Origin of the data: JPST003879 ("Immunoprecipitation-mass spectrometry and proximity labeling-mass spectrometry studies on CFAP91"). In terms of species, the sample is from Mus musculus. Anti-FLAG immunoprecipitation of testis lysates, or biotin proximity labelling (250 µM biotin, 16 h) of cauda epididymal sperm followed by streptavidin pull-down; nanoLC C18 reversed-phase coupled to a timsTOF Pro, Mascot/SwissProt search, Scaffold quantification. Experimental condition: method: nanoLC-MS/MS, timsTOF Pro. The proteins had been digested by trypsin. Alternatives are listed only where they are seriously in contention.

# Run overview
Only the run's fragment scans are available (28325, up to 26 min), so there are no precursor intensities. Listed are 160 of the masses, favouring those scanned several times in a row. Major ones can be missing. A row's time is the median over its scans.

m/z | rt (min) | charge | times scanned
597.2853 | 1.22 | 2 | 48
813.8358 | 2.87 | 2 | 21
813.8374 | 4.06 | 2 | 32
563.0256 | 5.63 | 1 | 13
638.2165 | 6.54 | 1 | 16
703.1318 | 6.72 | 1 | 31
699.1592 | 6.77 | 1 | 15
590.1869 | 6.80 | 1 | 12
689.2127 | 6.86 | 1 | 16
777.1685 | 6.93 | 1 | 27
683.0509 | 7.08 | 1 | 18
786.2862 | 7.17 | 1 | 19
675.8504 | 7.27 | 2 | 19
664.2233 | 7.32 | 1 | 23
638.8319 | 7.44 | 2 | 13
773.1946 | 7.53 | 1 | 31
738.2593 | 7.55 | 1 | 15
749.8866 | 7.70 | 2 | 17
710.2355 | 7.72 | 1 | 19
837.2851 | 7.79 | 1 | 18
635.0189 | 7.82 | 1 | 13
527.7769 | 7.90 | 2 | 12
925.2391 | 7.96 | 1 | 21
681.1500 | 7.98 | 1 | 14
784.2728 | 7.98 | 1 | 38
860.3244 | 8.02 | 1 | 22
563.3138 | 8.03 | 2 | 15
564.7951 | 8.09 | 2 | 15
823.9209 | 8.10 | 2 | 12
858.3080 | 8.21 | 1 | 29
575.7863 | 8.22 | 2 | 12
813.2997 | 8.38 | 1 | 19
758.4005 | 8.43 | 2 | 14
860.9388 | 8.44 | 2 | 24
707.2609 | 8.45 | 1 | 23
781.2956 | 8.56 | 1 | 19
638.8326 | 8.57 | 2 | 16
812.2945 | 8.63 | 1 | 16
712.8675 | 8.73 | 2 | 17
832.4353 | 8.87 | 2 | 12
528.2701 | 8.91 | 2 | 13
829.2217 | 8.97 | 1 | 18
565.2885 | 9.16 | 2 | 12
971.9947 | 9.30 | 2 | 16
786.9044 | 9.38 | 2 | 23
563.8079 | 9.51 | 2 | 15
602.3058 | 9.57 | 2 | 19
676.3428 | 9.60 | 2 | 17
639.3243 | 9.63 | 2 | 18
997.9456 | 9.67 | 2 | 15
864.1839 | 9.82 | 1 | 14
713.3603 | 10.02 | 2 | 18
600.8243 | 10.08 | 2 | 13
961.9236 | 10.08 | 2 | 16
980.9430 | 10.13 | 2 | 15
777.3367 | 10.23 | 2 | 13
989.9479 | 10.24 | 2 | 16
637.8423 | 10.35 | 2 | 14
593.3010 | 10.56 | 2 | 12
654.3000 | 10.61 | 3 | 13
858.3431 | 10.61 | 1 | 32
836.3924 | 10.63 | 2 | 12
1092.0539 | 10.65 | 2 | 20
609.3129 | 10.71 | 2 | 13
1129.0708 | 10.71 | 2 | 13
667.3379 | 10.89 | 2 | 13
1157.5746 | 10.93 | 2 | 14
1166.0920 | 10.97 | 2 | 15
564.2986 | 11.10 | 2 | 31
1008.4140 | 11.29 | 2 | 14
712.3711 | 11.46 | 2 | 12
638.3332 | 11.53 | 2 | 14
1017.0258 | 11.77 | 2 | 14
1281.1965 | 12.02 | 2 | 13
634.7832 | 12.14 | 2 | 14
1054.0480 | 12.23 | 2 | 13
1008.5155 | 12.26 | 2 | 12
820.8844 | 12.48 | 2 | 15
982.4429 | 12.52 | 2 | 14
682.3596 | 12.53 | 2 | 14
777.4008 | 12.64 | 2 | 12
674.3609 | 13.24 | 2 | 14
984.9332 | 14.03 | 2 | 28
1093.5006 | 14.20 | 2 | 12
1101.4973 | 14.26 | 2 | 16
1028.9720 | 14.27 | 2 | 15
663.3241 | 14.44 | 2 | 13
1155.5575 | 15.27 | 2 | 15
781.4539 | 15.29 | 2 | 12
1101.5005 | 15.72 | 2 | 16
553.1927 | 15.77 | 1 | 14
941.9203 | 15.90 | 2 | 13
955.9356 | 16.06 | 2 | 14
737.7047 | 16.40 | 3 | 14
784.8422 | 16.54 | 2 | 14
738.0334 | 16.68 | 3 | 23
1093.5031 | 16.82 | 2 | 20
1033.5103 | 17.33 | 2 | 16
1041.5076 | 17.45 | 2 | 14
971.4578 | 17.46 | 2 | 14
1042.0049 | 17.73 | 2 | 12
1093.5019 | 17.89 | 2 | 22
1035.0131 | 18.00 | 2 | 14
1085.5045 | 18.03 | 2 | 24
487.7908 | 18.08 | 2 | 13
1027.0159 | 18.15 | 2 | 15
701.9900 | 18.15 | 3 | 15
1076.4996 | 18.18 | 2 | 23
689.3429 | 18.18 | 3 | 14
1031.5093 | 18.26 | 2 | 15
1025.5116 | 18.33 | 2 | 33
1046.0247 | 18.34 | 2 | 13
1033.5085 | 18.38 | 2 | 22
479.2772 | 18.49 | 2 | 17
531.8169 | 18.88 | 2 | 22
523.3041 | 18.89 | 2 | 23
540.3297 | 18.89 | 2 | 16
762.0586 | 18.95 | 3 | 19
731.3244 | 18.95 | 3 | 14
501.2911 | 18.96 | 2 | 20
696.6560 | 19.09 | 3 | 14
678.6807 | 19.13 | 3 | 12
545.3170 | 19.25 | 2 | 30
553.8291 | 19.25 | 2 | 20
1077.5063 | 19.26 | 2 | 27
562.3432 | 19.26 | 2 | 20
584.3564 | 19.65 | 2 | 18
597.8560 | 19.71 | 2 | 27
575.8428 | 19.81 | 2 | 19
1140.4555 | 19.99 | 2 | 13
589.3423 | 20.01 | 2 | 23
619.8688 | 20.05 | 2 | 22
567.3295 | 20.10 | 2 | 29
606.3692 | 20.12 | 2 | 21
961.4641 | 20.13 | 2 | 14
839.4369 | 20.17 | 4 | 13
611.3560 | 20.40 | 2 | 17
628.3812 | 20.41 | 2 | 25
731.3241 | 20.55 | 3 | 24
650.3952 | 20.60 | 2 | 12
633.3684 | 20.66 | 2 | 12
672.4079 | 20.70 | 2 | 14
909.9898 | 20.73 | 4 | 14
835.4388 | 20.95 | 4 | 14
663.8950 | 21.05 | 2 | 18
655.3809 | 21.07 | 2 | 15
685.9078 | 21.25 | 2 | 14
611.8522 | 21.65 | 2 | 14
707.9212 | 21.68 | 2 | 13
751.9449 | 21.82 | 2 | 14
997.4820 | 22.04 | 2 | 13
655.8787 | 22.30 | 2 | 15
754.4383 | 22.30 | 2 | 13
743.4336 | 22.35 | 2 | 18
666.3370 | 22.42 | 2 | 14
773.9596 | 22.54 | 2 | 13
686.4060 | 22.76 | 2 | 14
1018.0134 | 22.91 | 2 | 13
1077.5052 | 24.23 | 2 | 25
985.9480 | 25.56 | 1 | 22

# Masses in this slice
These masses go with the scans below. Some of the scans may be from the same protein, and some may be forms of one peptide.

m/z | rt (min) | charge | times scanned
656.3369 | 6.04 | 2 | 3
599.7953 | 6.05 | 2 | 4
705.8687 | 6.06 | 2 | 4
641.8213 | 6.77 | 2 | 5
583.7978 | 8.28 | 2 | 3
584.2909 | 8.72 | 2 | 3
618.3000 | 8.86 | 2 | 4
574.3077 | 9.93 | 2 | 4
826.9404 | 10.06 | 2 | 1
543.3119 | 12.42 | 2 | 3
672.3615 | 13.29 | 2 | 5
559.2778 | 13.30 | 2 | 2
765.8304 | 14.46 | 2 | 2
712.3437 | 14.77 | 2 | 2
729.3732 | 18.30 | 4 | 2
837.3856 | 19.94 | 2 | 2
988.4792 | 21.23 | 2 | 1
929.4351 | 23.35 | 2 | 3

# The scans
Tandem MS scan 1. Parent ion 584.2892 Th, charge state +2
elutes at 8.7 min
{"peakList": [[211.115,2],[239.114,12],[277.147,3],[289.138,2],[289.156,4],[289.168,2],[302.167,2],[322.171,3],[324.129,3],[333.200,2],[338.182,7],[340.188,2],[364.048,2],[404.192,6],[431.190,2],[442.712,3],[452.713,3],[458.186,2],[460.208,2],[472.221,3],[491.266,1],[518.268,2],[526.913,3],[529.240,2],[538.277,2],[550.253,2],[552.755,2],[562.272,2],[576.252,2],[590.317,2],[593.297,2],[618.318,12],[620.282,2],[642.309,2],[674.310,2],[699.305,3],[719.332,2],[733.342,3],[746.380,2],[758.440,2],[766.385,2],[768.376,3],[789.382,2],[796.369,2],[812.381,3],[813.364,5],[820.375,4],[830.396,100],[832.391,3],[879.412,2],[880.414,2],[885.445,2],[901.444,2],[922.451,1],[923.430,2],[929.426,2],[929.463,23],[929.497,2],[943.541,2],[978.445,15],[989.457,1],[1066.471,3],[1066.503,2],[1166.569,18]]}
Peaks accounted for: 404.192 -> y3, 618.318 -> y5, 733.342 -> y6, 830.396 -> y7, 929.463 -> y8, 239.114 -> b2, 338.182 -> b3, 550.253 -> b5, 879.412 -> b8, 812.381 -> y7-H2O, 813.364 -> y7-NH3, 746.380 -> b7-H2O, 211.115 -> a2
First choice: THVPDTIN[Deamidated]NR
Certainty: 0.98
Protein: EF-hand calcium-binding domain-containing protein 5 (Efcab5, A0JP43)

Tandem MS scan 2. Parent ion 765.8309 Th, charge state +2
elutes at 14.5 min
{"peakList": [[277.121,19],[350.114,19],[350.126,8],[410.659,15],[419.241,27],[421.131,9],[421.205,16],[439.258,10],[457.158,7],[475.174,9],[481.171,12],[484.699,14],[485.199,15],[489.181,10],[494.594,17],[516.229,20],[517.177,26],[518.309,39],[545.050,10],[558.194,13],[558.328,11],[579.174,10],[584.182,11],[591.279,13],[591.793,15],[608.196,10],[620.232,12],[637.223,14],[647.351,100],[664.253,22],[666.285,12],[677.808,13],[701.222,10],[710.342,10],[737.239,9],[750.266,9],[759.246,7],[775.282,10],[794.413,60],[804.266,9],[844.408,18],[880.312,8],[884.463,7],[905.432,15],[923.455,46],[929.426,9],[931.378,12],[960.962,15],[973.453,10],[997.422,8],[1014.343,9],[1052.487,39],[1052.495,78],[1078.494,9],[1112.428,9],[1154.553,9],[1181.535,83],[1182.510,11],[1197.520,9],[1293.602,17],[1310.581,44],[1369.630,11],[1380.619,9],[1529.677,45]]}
Peaks accounted for: 350.114 -> y3, 608.196 -> y5, 737.239 -> y6, 1112.428 -> y9, 419.241 -> b4, 518.309 -> b5, 647.351 -> b6, 794.413 -> b7, 923.455 -> b8, 1052.495 -> b9, 1181.535 -> b10, 591.279 -> b10++, 1310.581 -> b11, 905.432 -> b8-H2O, 517.177 -> int(EEEE)
First choice: HAPLVEFEEEESD
Certainty: 0.99
Protein: Methylcrotonoyl-CoA carboxylase subunit alpha, mitochondrial (Mccc1, Q99MR8)

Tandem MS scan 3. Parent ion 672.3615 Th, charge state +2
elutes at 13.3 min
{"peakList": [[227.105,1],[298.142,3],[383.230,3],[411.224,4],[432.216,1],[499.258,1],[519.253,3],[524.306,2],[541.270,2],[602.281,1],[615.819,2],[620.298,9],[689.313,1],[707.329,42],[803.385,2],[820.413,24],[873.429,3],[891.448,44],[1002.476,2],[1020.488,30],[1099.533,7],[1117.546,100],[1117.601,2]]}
Peaks accounted for: 432.216 -> y3, 519.253 -> y4, 620.298 -> y5, 707.329 -> y6, 820.413 -> y7, 891.448 -> y8, 1020.488 -> y9, 1117.546 -> y10, 615.819 -> y11++, 524.306 -> b5, 602.281 -> y5-H2O, 689.313 -> y6-H2O, 803.385 -> y7-NH3, 1002.476 -> y9-H2O, 1099.533 -> y10-H2O, 411.224 -> int(IPEA)
First choice: LIPEALSTSQER
Certainty: 0.99
Protein: Histone H1t (H1-6, Q07133)

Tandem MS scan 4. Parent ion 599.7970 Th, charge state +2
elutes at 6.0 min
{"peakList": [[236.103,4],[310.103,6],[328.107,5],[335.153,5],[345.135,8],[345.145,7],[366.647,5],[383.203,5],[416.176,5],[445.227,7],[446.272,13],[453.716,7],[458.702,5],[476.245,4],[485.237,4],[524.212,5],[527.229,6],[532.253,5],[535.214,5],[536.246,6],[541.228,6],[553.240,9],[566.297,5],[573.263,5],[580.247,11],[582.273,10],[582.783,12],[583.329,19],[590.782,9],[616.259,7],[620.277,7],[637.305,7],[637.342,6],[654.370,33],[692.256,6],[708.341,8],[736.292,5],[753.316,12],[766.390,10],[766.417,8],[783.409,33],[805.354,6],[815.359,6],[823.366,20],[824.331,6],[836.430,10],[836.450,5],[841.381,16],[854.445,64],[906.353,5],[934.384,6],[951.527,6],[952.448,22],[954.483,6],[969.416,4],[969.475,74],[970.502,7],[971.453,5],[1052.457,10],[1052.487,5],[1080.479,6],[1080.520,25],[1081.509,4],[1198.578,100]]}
Peaks accounted for: 446.272 -> y4, 583.329 -> y5, 654.370 -> y6, 783.409 -> y7, 854.445 -> y8, 969.475 -> y9, 485.237 -> y9++, 345.145 -> b3, 416.176 -> b4, 616.259 -> b6, 753.316 -> b7, 1052.487 -> b10, 566.297 -> y5-NH3, 637.342 -> y6-NH3, 766.390 -> y7-NH3, 383.203 -> y7-H2O++, 836.430 -> y8-H2O, 952.448 -> y9-NH3, 476.245 -> y9-H2O++, 1080.520 -> y10-NH3, 736.292 -> b7-NH3, 906.353 -> b9-H2O, 590.782 -> precursor-H2O++, 1198.578 -> precursor
First choice: TQDAEAHGNKK
Certainty: 0.99
Protein: EF-hand calcium-binding domain-containing protein 5 (Efcab5, A0JP43)

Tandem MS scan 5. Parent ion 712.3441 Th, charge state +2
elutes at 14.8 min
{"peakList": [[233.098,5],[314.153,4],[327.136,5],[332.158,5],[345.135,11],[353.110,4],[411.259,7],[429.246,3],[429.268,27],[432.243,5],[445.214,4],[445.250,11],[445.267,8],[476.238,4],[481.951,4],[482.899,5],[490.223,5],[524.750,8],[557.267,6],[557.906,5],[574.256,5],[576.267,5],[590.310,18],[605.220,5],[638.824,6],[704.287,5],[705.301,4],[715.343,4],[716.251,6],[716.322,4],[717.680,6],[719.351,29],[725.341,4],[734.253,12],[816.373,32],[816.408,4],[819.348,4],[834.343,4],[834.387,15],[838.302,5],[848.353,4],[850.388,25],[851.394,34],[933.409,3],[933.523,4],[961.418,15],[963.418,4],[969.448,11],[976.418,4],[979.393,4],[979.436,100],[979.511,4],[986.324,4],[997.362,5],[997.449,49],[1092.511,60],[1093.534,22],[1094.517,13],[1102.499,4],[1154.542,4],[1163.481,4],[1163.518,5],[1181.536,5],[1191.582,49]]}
Peaks accounted for: 432.243 -> y4, 590.310 -> y6, 719.351 -> y7, 850.388 -> y8, 979.436 -> y9, 490.223 -> y9++, 1092.511 -> y10, 1191.582 -> y11, 233.098 -> b2, 332.158 -> b3, 445.250 -> b4, 834.387 -> b7, 961.418 -> y9-H2O, 314.153 -> b3-H2O, 816.373 -> b7-H2O, 345.135 -> int(ESAG)
First choice: TMVIEMESAGEVK
Certainty: 0.99
Protein: EF-hand calcium-binding domain-containing protein 5 (Efcab5, A0JP43)

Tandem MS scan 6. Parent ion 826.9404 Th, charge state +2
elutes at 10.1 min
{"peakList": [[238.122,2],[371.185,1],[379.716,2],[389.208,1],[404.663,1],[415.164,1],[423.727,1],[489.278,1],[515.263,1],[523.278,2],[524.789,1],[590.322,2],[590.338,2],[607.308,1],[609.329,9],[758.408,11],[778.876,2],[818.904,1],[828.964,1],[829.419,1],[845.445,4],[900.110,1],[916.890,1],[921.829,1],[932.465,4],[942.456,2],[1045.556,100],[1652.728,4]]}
Peaks accounted for: nothing assigned
First choice: no confident match

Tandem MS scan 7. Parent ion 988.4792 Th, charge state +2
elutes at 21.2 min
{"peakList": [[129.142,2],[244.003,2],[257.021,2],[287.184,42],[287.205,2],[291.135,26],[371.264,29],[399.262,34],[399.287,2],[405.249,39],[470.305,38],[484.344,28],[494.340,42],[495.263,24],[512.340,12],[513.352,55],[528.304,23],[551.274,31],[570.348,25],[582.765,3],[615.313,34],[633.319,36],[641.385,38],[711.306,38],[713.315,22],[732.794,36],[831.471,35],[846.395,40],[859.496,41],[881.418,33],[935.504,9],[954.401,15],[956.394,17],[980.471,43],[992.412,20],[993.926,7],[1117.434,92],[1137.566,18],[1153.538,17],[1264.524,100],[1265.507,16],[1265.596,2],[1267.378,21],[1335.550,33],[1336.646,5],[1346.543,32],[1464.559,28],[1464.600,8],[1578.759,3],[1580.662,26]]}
Peaks accounted for: 551.274 -> y5, 711.306 -> y6, 954.401 -> y8, 1264.524 -> y10, 1335.550 -> y11, 1464.600 -> y12, 732.794 -> y12++, 881.418 -> y15++, 399.262 -> b4, 512.340 -> b5, 641.385 -> b6, 859.496 -> b8, 1137.566 -> b10, 494.340 -> b5-H2O, 371.264 -> a4, 484.344 -> a5
First choice: TLALLEAFYDQC[Carbamidomethyl]SSTTR
Certainty: 0.99
Protein: EF-hand calcium-binding domain-containing protein 5 (Efcab5, A0JP43)

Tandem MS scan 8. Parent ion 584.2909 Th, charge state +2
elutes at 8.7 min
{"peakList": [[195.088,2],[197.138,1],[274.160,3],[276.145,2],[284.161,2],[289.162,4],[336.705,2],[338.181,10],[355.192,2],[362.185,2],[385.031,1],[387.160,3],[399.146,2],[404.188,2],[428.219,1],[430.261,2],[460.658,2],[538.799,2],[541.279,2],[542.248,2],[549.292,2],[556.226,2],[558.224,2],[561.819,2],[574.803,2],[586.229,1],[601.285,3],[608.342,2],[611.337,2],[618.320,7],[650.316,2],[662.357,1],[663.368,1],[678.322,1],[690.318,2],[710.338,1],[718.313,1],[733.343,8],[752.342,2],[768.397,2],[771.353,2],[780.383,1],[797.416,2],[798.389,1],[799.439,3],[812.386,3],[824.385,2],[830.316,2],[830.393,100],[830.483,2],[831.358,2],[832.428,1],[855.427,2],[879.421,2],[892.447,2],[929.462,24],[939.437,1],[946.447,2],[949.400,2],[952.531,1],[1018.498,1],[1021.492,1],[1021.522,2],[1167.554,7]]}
The same precursor as scan 1 and at about the same time. Recurring here: that scan's b3, b8, y3, y5, y6, y7 and y8.
Peaks accounted for: 289.162 -> y2, 404.188 -> y3, 618.320 -> y5, 733.343 -> y6, 830.393 -> y7, 929.462 -> y8, 338.181 -> b3, 879.421 -> b8, 387.160 -> y3-NH3, 601.285 -> y5-NH3, 812.386 -> y7-H2O, 542.248 -> int(PDTIN[Deamidated])
First choice: THVPDTIN[Deamidated]NR
Certainty: 0.99
Protein: EF-hand calcium-binding domain-containing protein 5 (Efcab5, A0JP43)

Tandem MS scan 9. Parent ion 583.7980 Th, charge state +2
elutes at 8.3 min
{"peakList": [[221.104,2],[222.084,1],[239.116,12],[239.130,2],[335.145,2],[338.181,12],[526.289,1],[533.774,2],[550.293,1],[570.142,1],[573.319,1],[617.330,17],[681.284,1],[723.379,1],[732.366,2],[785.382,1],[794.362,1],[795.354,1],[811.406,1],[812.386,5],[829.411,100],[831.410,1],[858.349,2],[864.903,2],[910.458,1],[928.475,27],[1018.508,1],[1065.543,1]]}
Relative to scan 1, the neutral mass is about 0.98 Da lighter. Recurring here: that scan's b2 and b3. Shifted by that mass: that scan's y5 to 617.330, y6 to 732.366, y7 to 829.411, y8 to 928.475.
Peaks accounted for: 617.330 -> y5, 732.366 -> y6, 829.411 -> y7, 928.475 -> y8, 1065.543 -> y9, 239.116 -> b2, 338.181 -> b3, 811.406 -> y7-H2O, 812.386 -> y7-NH3, 910.458 -> y8-H2O, 221.104 -> b2-H2O
First choice: THVPDTINNR
Certainty: 0.99
Protein: EF-hand calcium-binding domain-containing protein 5 (Efcab5, A0JP43)

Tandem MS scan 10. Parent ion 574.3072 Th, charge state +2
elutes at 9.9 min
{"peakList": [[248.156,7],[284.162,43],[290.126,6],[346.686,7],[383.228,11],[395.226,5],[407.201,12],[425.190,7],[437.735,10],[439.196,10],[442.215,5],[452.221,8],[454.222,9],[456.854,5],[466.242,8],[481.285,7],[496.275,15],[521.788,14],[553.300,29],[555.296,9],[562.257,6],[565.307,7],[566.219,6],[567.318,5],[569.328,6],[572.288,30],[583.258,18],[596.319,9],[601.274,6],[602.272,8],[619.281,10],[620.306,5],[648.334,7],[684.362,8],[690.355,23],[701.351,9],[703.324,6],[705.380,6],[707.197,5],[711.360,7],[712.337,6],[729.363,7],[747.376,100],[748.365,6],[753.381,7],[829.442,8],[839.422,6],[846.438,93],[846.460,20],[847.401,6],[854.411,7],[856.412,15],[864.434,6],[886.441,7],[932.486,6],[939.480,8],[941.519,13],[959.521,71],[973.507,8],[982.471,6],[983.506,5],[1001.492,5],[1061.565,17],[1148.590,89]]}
Peaks accounted for: 248.156 -> y2, 395.226 -> y3, 496.275 -> y4, 553.300 -> y5, 690.355 -> y6, 747.376 -> y7, 846.438 -> y8, 959.521 -> y9, 753.381 -> b8, 1001.492 -> b10, 729.363 -> y7-H2O, 941.519 -> y9-H2O, 521.788 -> y10-H2O++, 284.162 -> b3-H2O, 383.228 -> b4-H2O, 983.506 -> b10-H2O, 973.507 -> a10, 565.307 -> precursor-H2O++
First choice: STLVGHGTFTK
Certainty: 0.75

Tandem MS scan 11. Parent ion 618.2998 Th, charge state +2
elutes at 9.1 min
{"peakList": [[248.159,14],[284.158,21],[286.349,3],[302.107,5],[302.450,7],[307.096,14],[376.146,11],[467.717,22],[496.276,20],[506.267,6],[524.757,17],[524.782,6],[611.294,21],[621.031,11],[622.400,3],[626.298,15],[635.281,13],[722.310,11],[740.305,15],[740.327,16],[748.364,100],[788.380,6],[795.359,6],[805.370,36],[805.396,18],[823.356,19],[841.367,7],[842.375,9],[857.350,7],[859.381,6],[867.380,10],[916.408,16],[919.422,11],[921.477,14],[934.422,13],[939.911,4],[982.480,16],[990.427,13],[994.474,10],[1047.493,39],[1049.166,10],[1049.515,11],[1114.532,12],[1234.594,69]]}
Peaks accounted for: 248.159 -> y2, 496.276 -> y4, 611.294 -> y5, 748.364 -> y6, 805.396 -> y7, 934.422 -> y8, 467.717 -> y8++, 1047.493 -> y9, 740.327 -> b7, 841.367 -> b8, 916.408 -> y8-H2O, 284.158 -> b3-H2O, 722.310 -> b7-H2O, 823.356 -> b8-H2O
First choice: STLEGHDTFTK
Certainty: 0.75

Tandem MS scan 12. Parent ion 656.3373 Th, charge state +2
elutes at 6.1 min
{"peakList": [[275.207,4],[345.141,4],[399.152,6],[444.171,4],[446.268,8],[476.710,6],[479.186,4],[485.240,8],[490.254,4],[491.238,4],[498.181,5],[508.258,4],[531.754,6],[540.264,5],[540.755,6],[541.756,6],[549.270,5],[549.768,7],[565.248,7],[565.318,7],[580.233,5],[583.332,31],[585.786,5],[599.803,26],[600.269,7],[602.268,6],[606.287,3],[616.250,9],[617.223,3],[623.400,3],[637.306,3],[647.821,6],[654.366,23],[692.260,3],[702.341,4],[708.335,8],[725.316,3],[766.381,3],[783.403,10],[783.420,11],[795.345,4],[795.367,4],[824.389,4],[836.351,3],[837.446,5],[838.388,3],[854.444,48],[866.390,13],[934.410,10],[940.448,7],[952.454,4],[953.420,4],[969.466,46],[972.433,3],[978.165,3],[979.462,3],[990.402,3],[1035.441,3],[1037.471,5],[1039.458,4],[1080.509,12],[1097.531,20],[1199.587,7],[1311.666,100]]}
Against scan 4, this peptide measures about 113.08 Da heavier. Shared peaks include that scan's y4, y5, y6, y7, y8, y9 and y9++. Shifted by that mass: scan 4's b7 to 866.390 (b8 here).
Peaks accounted for: 275.207 -> y2, 446.268 -> y4, 583.332 -> y5, 654.366 -> y6, 783.403 -> y7, 854.444 -> y8, 969.466 -> y9, 485.240 -> y9++, 1097.531 -> y10, 549.270 -> y10++, 599.803 -> y11++, 866.390 -> b8, 1037.471 -> b10, 766.381 -> y7-NH3, 952.454 -> y9-NH3, 1080.509 -> y10-NH3, 540.264 -> y10-H2O++, 540.755 -> y10-NH3++, 647.821 -> precursor-NH3++, 1311.666 -> precursor, 345.141 -> int(TQD), 444.171 -> int(QDAE)
First choice: LTQDAEAHGNKK
Certainty: 0.99
Protein: EF-hand calcium-binding domain-containing protein 5 (Efcab5, A0JP43)

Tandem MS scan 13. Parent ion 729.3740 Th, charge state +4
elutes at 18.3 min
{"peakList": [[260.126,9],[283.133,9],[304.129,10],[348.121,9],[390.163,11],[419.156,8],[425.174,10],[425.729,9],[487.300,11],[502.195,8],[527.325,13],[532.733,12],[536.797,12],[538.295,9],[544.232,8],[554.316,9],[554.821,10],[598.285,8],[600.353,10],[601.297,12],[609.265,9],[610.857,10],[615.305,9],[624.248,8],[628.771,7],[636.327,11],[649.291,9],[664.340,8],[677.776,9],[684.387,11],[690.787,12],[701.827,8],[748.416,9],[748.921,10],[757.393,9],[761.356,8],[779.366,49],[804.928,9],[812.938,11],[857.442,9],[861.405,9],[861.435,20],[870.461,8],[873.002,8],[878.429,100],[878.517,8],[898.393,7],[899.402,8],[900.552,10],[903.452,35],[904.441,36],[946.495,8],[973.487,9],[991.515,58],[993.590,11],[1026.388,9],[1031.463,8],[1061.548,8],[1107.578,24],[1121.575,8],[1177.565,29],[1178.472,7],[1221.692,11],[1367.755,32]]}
Peaks accounted for: 664.340 -> b6, 779.366 -> b7, 878.429 -> b8, 991.515 -> b9, 1177.565 -> b11, 761.356 -> b7-H2O, 861.405 -> b8-NH3, 973.487 -> b9-H2O, 701.827 -> b13-H2O++
First choice: LGEHNIN[Deamidated]VLEGNEQFIDAANIIKHPK
Certainty: 0.35
Protein: trypsin (Try10, Q792Z1), if the peptide is right

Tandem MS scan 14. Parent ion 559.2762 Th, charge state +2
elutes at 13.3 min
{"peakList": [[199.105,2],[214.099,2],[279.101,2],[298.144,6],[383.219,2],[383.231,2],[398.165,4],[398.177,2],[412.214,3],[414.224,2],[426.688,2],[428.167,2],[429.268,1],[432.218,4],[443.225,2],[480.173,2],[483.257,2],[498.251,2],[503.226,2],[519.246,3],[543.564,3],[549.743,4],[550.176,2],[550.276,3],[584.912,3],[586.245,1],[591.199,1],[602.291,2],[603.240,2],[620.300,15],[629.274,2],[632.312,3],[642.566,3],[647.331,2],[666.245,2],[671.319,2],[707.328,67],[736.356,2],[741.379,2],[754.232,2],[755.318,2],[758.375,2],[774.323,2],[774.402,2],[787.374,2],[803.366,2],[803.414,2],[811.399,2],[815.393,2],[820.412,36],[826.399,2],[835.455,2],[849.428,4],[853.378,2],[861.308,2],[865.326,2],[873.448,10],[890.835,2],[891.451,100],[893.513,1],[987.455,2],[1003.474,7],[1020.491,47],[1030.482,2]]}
Relative to scan 3, this peptide measures about 226.17 Da lighter. Shared peaks include that scan's y3, y4, y5, y6, y7, y8 and y9. Moved by the same mass: that scan's b5 to 298.144 (b3 here).
Peaks accounted for: 432.218 -> y3, 519.246 -> y4, 620.300 -> y5, 707.328 -> y6, 820.412 -> y7, 891.451 -> y8, 1020.491 -> y9, 298.144 -> b3, 498.251 -> b5, 602.291 -> y5-H2O, 873.448 -> y8-H2O, 1003.474 -> y9-NH3, 199.105 -> a2, 550.276 -> precursor-H2O++
First choice: PEALSTSQER
Certainty: 0.99
Protein: Histone H1t (H1-6, Q07133)

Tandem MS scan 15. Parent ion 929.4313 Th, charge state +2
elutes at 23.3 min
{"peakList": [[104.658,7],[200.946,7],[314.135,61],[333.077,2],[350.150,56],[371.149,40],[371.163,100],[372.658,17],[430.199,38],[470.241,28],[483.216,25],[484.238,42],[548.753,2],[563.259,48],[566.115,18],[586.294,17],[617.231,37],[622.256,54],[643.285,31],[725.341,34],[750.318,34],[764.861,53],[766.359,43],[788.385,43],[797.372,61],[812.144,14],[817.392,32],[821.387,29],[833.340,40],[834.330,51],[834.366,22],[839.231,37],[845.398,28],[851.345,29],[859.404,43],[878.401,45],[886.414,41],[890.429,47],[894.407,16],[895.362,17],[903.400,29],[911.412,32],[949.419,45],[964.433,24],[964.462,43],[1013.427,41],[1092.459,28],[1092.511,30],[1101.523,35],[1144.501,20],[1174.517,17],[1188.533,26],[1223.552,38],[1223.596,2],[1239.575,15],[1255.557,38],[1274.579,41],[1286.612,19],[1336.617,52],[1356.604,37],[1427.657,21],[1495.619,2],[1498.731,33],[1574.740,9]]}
Peaks accounted for: 964.462 -> y9, 1101.523 -> y10, 1255.557 -> y12, 894.407 -> b8, 643.285 -> b12++, 1356.604 -> b13
First choice: TERDTPGHGSGW[Trp->Kynurenin]AETPR
Certainty: 0.35
Protein: Splicing factor 3B subunit 1 (Sf3b1, Q99NB9), if the peptide is right

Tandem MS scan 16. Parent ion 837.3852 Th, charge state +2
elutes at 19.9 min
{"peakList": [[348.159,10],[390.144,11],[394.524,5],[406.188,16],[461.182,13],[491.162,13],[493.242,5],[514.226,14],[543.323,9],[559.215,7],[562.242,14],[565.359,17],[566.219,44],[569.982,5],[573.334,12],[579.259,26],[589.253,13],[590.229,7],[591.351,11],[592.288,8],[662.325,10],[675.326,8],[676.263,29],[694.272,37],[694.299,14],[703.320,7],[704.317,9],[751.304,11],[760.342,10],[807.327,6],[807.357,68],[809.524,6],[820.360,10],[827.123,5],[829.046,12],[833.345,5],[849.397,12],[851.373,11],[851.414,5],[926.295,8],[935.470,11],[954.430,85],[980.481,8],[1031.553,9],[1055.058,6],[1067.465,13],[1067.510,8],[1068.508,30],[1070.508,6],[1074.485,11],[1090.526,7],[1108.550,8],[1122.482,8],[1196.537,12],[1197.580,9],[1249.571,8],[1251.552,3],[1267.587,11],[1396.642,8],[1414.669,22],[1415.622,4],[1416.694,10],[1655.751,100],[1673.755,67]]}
Peaks accounted for: 406.188 -> y4, 566.219 -> y5, 694.272 -> y6, 807.357 -> y7, 954.430 -> y8, 1067.510 -> y9, 1196.537 -> y10, 1267.587 -> y11, 1414.669 -> y12, 980.481 -> b8, 1108.550 -> b9, 676.263 -> y6-H2O, 1249.571 -> y11-H2O, 1396.642 -> y12-H2O, 390.144 -> b3-NH3, 461.182 -> b4-NH3, 590.229 -> b5-NH3, 703.320 -> b6-NH3, 849.397 -> b7-H2O, 1090.526 -> b9-H2O, 1251.552 -> b10-NH3, 1673.755 -> precursor
First choice: QMFAELFLQC[Carbamidomethyl]DSGK
Certainty: 0.99
Protein: EF-hand calcium-binding domain-containing protein 5 (Efcab5, A0JP43)

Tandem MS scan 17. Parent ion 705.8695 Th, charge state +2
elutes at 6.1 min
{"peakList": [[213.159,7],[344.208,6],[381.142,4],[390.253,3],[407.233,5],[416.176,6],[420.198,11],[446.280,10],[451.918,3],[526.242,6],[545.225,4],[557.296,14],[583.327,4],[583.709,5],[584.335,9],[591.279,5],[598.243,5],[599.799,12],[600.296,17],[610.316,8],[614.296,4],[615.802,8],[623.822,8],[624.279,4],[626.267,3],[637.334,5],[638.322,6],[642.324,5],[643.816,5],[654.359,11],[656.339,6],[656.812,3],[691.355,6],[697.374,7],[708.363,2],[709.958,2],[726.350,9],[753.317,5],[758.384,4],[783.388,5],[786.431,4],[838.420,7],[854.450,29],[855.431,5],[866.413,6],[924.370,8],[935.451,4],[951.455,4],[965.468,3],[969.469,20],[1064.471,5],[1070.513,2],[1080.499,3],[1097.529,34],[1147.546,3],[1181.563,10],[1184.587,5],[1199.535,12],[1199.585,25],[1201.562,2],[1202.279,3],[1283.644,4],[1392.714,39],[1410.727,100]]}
Compared with scan 12, this peptide measures about 99.06 Da heavier. Shared peaks include scan 12's y5, y6, y8, y9, y10 and y11++. Shifted by that mass: scan 12's b8 to 965.468 (b9 here).
Peaks accounted for: 446.280 -> y4, 583.327 -> y5, 654.359 -> y6, 854.450 -> y8, 969.469 -> y9, 1097.529 -> y10, 599.799 -> y11++, 656.339 -> y12++, 213.159 -> b2, 557.296 -> b5, 965.468 -> b9, 637.334 -> y6-NH3, 951.455 -> y9-H2O, 1080.499 -> y10-NH3, 1181.563 -> y11-NH3, 591.279 -> y11-NH3++, 610.316 -> b6-H2O, 623.822 -> b12-H2O++, 1410.727 -> precursor, 416.176 -> int(TQDA), 600.296 -> y11++ iso1
First choice: VLTQDAEAHGNKK
Certainty: 0.99
Protein: EF-hand calcium-binding domain-containing protein 5 (Efcab5, A0JP43)

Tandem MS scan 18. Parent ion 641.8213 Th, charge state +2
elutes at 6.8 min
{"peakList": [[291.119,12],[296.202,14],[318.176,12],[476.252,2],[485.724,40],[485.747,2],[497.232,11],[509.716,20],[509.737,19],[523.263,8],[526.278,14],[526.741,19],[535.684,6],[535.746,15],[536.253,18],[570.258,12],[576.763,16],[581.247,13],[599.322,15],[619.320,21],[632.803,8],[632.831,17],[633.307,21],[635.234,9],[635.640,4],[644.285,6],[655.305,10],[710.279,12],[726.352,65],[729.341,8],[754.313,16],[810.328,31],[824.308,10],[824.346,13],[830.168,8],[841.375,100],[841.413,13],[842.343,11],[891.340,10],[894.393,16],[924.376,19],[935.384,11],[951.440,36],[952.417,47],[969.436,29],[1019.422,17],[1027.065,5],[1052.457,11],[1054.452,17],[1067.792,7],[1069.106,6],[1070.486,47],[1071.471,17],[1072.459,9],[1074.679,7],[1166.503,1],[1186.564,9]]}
Against scan 17, the neutral mass is about 128.10 Da lighter. Shifted by that mass, divided by the ion's charge: that scan's y4 to 318.176 (y3 here), y8 to 726.352 (y7 here), y9 to 841.375 (y8 here), y10 to 969.436 (y9 here), y11++ to 535.746 (y10++ here).
Peaks accounted for: 318.176 -> y3, 526.278 -> y5, 726.352 -> y7, 841.375 -> y8, 969.436 -> y9, 1070.486 -> y10, 535.746 -> y10++, 824.346 -> y8-NH3, 952.417 -> y9-NH3, 526.741 -> y10-H2O++, 633.307 -> precursor-NH3++
First choice: VLTQDAEAHGNK
Certainty: 0.99
Protein: EF-hand calcium-binding domain-containing protein 5 (Efcab5, A0JP43)

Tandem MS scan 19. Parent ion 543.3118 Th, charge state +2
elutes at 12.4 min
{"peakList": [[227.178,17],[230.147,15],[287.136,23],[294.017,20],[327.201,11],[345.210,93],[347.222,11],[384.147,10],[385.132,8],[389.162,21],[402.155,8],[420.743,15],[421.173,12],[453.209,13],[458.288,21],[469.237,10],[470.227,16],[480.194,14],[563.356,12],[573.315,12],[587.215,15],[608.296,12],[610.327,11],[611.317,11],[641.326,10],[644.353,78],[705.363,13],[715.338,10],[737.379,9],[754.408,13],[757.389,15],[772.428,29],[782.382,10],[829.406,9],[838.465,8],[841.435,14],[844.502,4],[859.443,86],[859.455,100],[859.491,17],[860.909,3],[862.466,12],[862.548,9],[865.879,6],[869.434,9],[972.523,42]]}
Peaks accounted for: 345.210 -> y3, 458.288 -> y4, 573.315 -> y5, 644.353 -> y6, 772.428 -> y7, 859.455 -> y8, 972.523 -> y9, 227.178 -> b2, 838.465 -> b8, 230.147 -> y2-H2O, 327.201 -> y3-H2O, 754.408 -> y7-H2O, 841.435 -> y8-H2O, 610.327 -> b6-H2O, 287.136 -> int(SQA)
First choice: LLSQADIPTK
Certainty: 0.99
Protein: EF-hand calcium-binding domain-containing protein 5 (Efcab5, A0JP43)

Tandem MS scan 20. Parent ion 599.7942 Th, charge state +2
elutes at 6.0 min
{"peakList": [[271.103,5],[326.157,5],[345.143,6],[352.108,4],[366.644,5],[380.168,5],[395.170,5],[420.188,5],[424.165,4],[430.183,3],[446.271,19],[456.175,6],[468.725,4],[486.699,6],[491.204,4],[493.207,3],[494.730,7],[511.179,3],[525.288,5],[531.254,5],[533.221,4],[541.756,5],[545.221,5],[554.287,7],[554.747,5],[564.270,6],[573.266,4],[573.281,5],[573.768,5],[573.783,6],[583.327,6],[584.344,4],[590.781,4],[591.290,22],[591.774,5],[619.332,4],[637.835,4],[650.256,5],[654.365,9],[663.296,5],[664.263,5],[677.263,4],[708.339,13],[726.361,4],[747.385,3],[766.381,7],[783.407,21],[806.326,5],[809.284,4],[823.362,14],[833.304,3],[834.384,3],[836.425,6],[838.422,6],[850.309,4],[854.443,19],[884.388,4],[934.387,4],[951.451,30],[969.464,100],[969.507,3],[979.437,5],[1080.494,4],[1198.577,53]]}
Same precursor as scan 4 and at about the same time. Recurring here: scan 4's b3, y4, y5, y6, y7, y8 and y9.
Peaks accounted for: 446.271 -> y4, 583.327 -> y5, 654.365 -> y6, 783.407 -> y7, 854.443 -> y8, 969.464 -> y9, 345.143 -> b3, 545.221 -> b5, 766.381 -> y7-NH3, 836.425 -> y8-H2O, 951.451 -> y9-H2O, 1080.494 -> y10-NH3, 590.781 -> precursor-H2O++, 1198.577 -> precursor, 380.168 -> int(AHGN)
First choice: TQDAEAHGNKK
Certainty: 0.99
Protein: EF-hand calcium-binding domain-containing protein 5 (Efcab5, A0JP43)

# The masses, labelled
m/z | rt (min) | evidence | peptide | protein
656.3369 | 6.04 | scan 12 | LTQDAEAHGNKK | Efcab5
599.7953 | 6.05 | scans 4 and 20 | TQDAEAHGNKK | Efcab5
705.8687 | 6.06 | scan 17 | VLTQDAEAHGNKK | Efcab5
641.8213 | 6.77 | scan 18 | VLTQDAEAHGNK | Efcab5
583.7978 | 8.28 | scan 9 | THVPDTINNR | Efcab5
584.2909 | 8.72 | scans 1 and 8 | THVPDTIN[Deamidated]NR | Efcab5
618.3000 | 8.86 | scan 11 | STLEGHDTFTK (uncertain) | -
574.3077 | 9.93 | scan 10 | STLVGHGTFTK (uncertain) | -
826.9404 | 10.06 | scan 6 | unlabelled | -
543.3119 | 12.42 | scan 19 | LLSQADIPTK | Efcab5
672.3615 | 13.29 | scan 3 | LIPEALSTSQER | H1-6
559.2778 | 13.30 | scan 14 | PEALSTSQER | H1-6
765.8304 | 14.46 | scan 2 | HAPLVEFEEEESD | Mccc1
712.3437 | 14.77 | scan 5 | TMVIEMESAGEVK | Efcab5
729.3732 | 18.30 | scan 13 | LGEHNIN[Deamidated]VLEGNEQFIDAANIIKHPK (only a guess) | Try10, if the peptide is right
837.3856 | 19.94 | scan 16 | QMFAELFLQC[Carbamidomethyl]DSGK | Efcab5
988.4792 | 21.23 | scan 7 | TLALLEAFYDQC[Carbamidomethyl]SSTTR | Efcab5
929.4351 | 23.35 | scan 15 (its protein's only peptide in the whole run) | TERDTPGHGSGW[Trp->Kynurenin]AETPR (only a guess) | Sf3b1, if the peptide is right (rests on one peptide)

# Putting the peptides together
- Scans 1, 4, 5, 7, 8, 9, 12, 16, 17, 18, 19 and 20: 9 peptides of EF-hand calcium-binding domain-containing protein 5 (Efcab5, A0JP43). These scans cover residues 10-19, 59-68, 159-172, 181-197, 910-922 and 1212-1224 of its 1406 residues.
- Scans 3 and 14: 2 peptides of Histone H1t (H1-6, Q07133). These scans cover residues 45-56 of its 208 residues.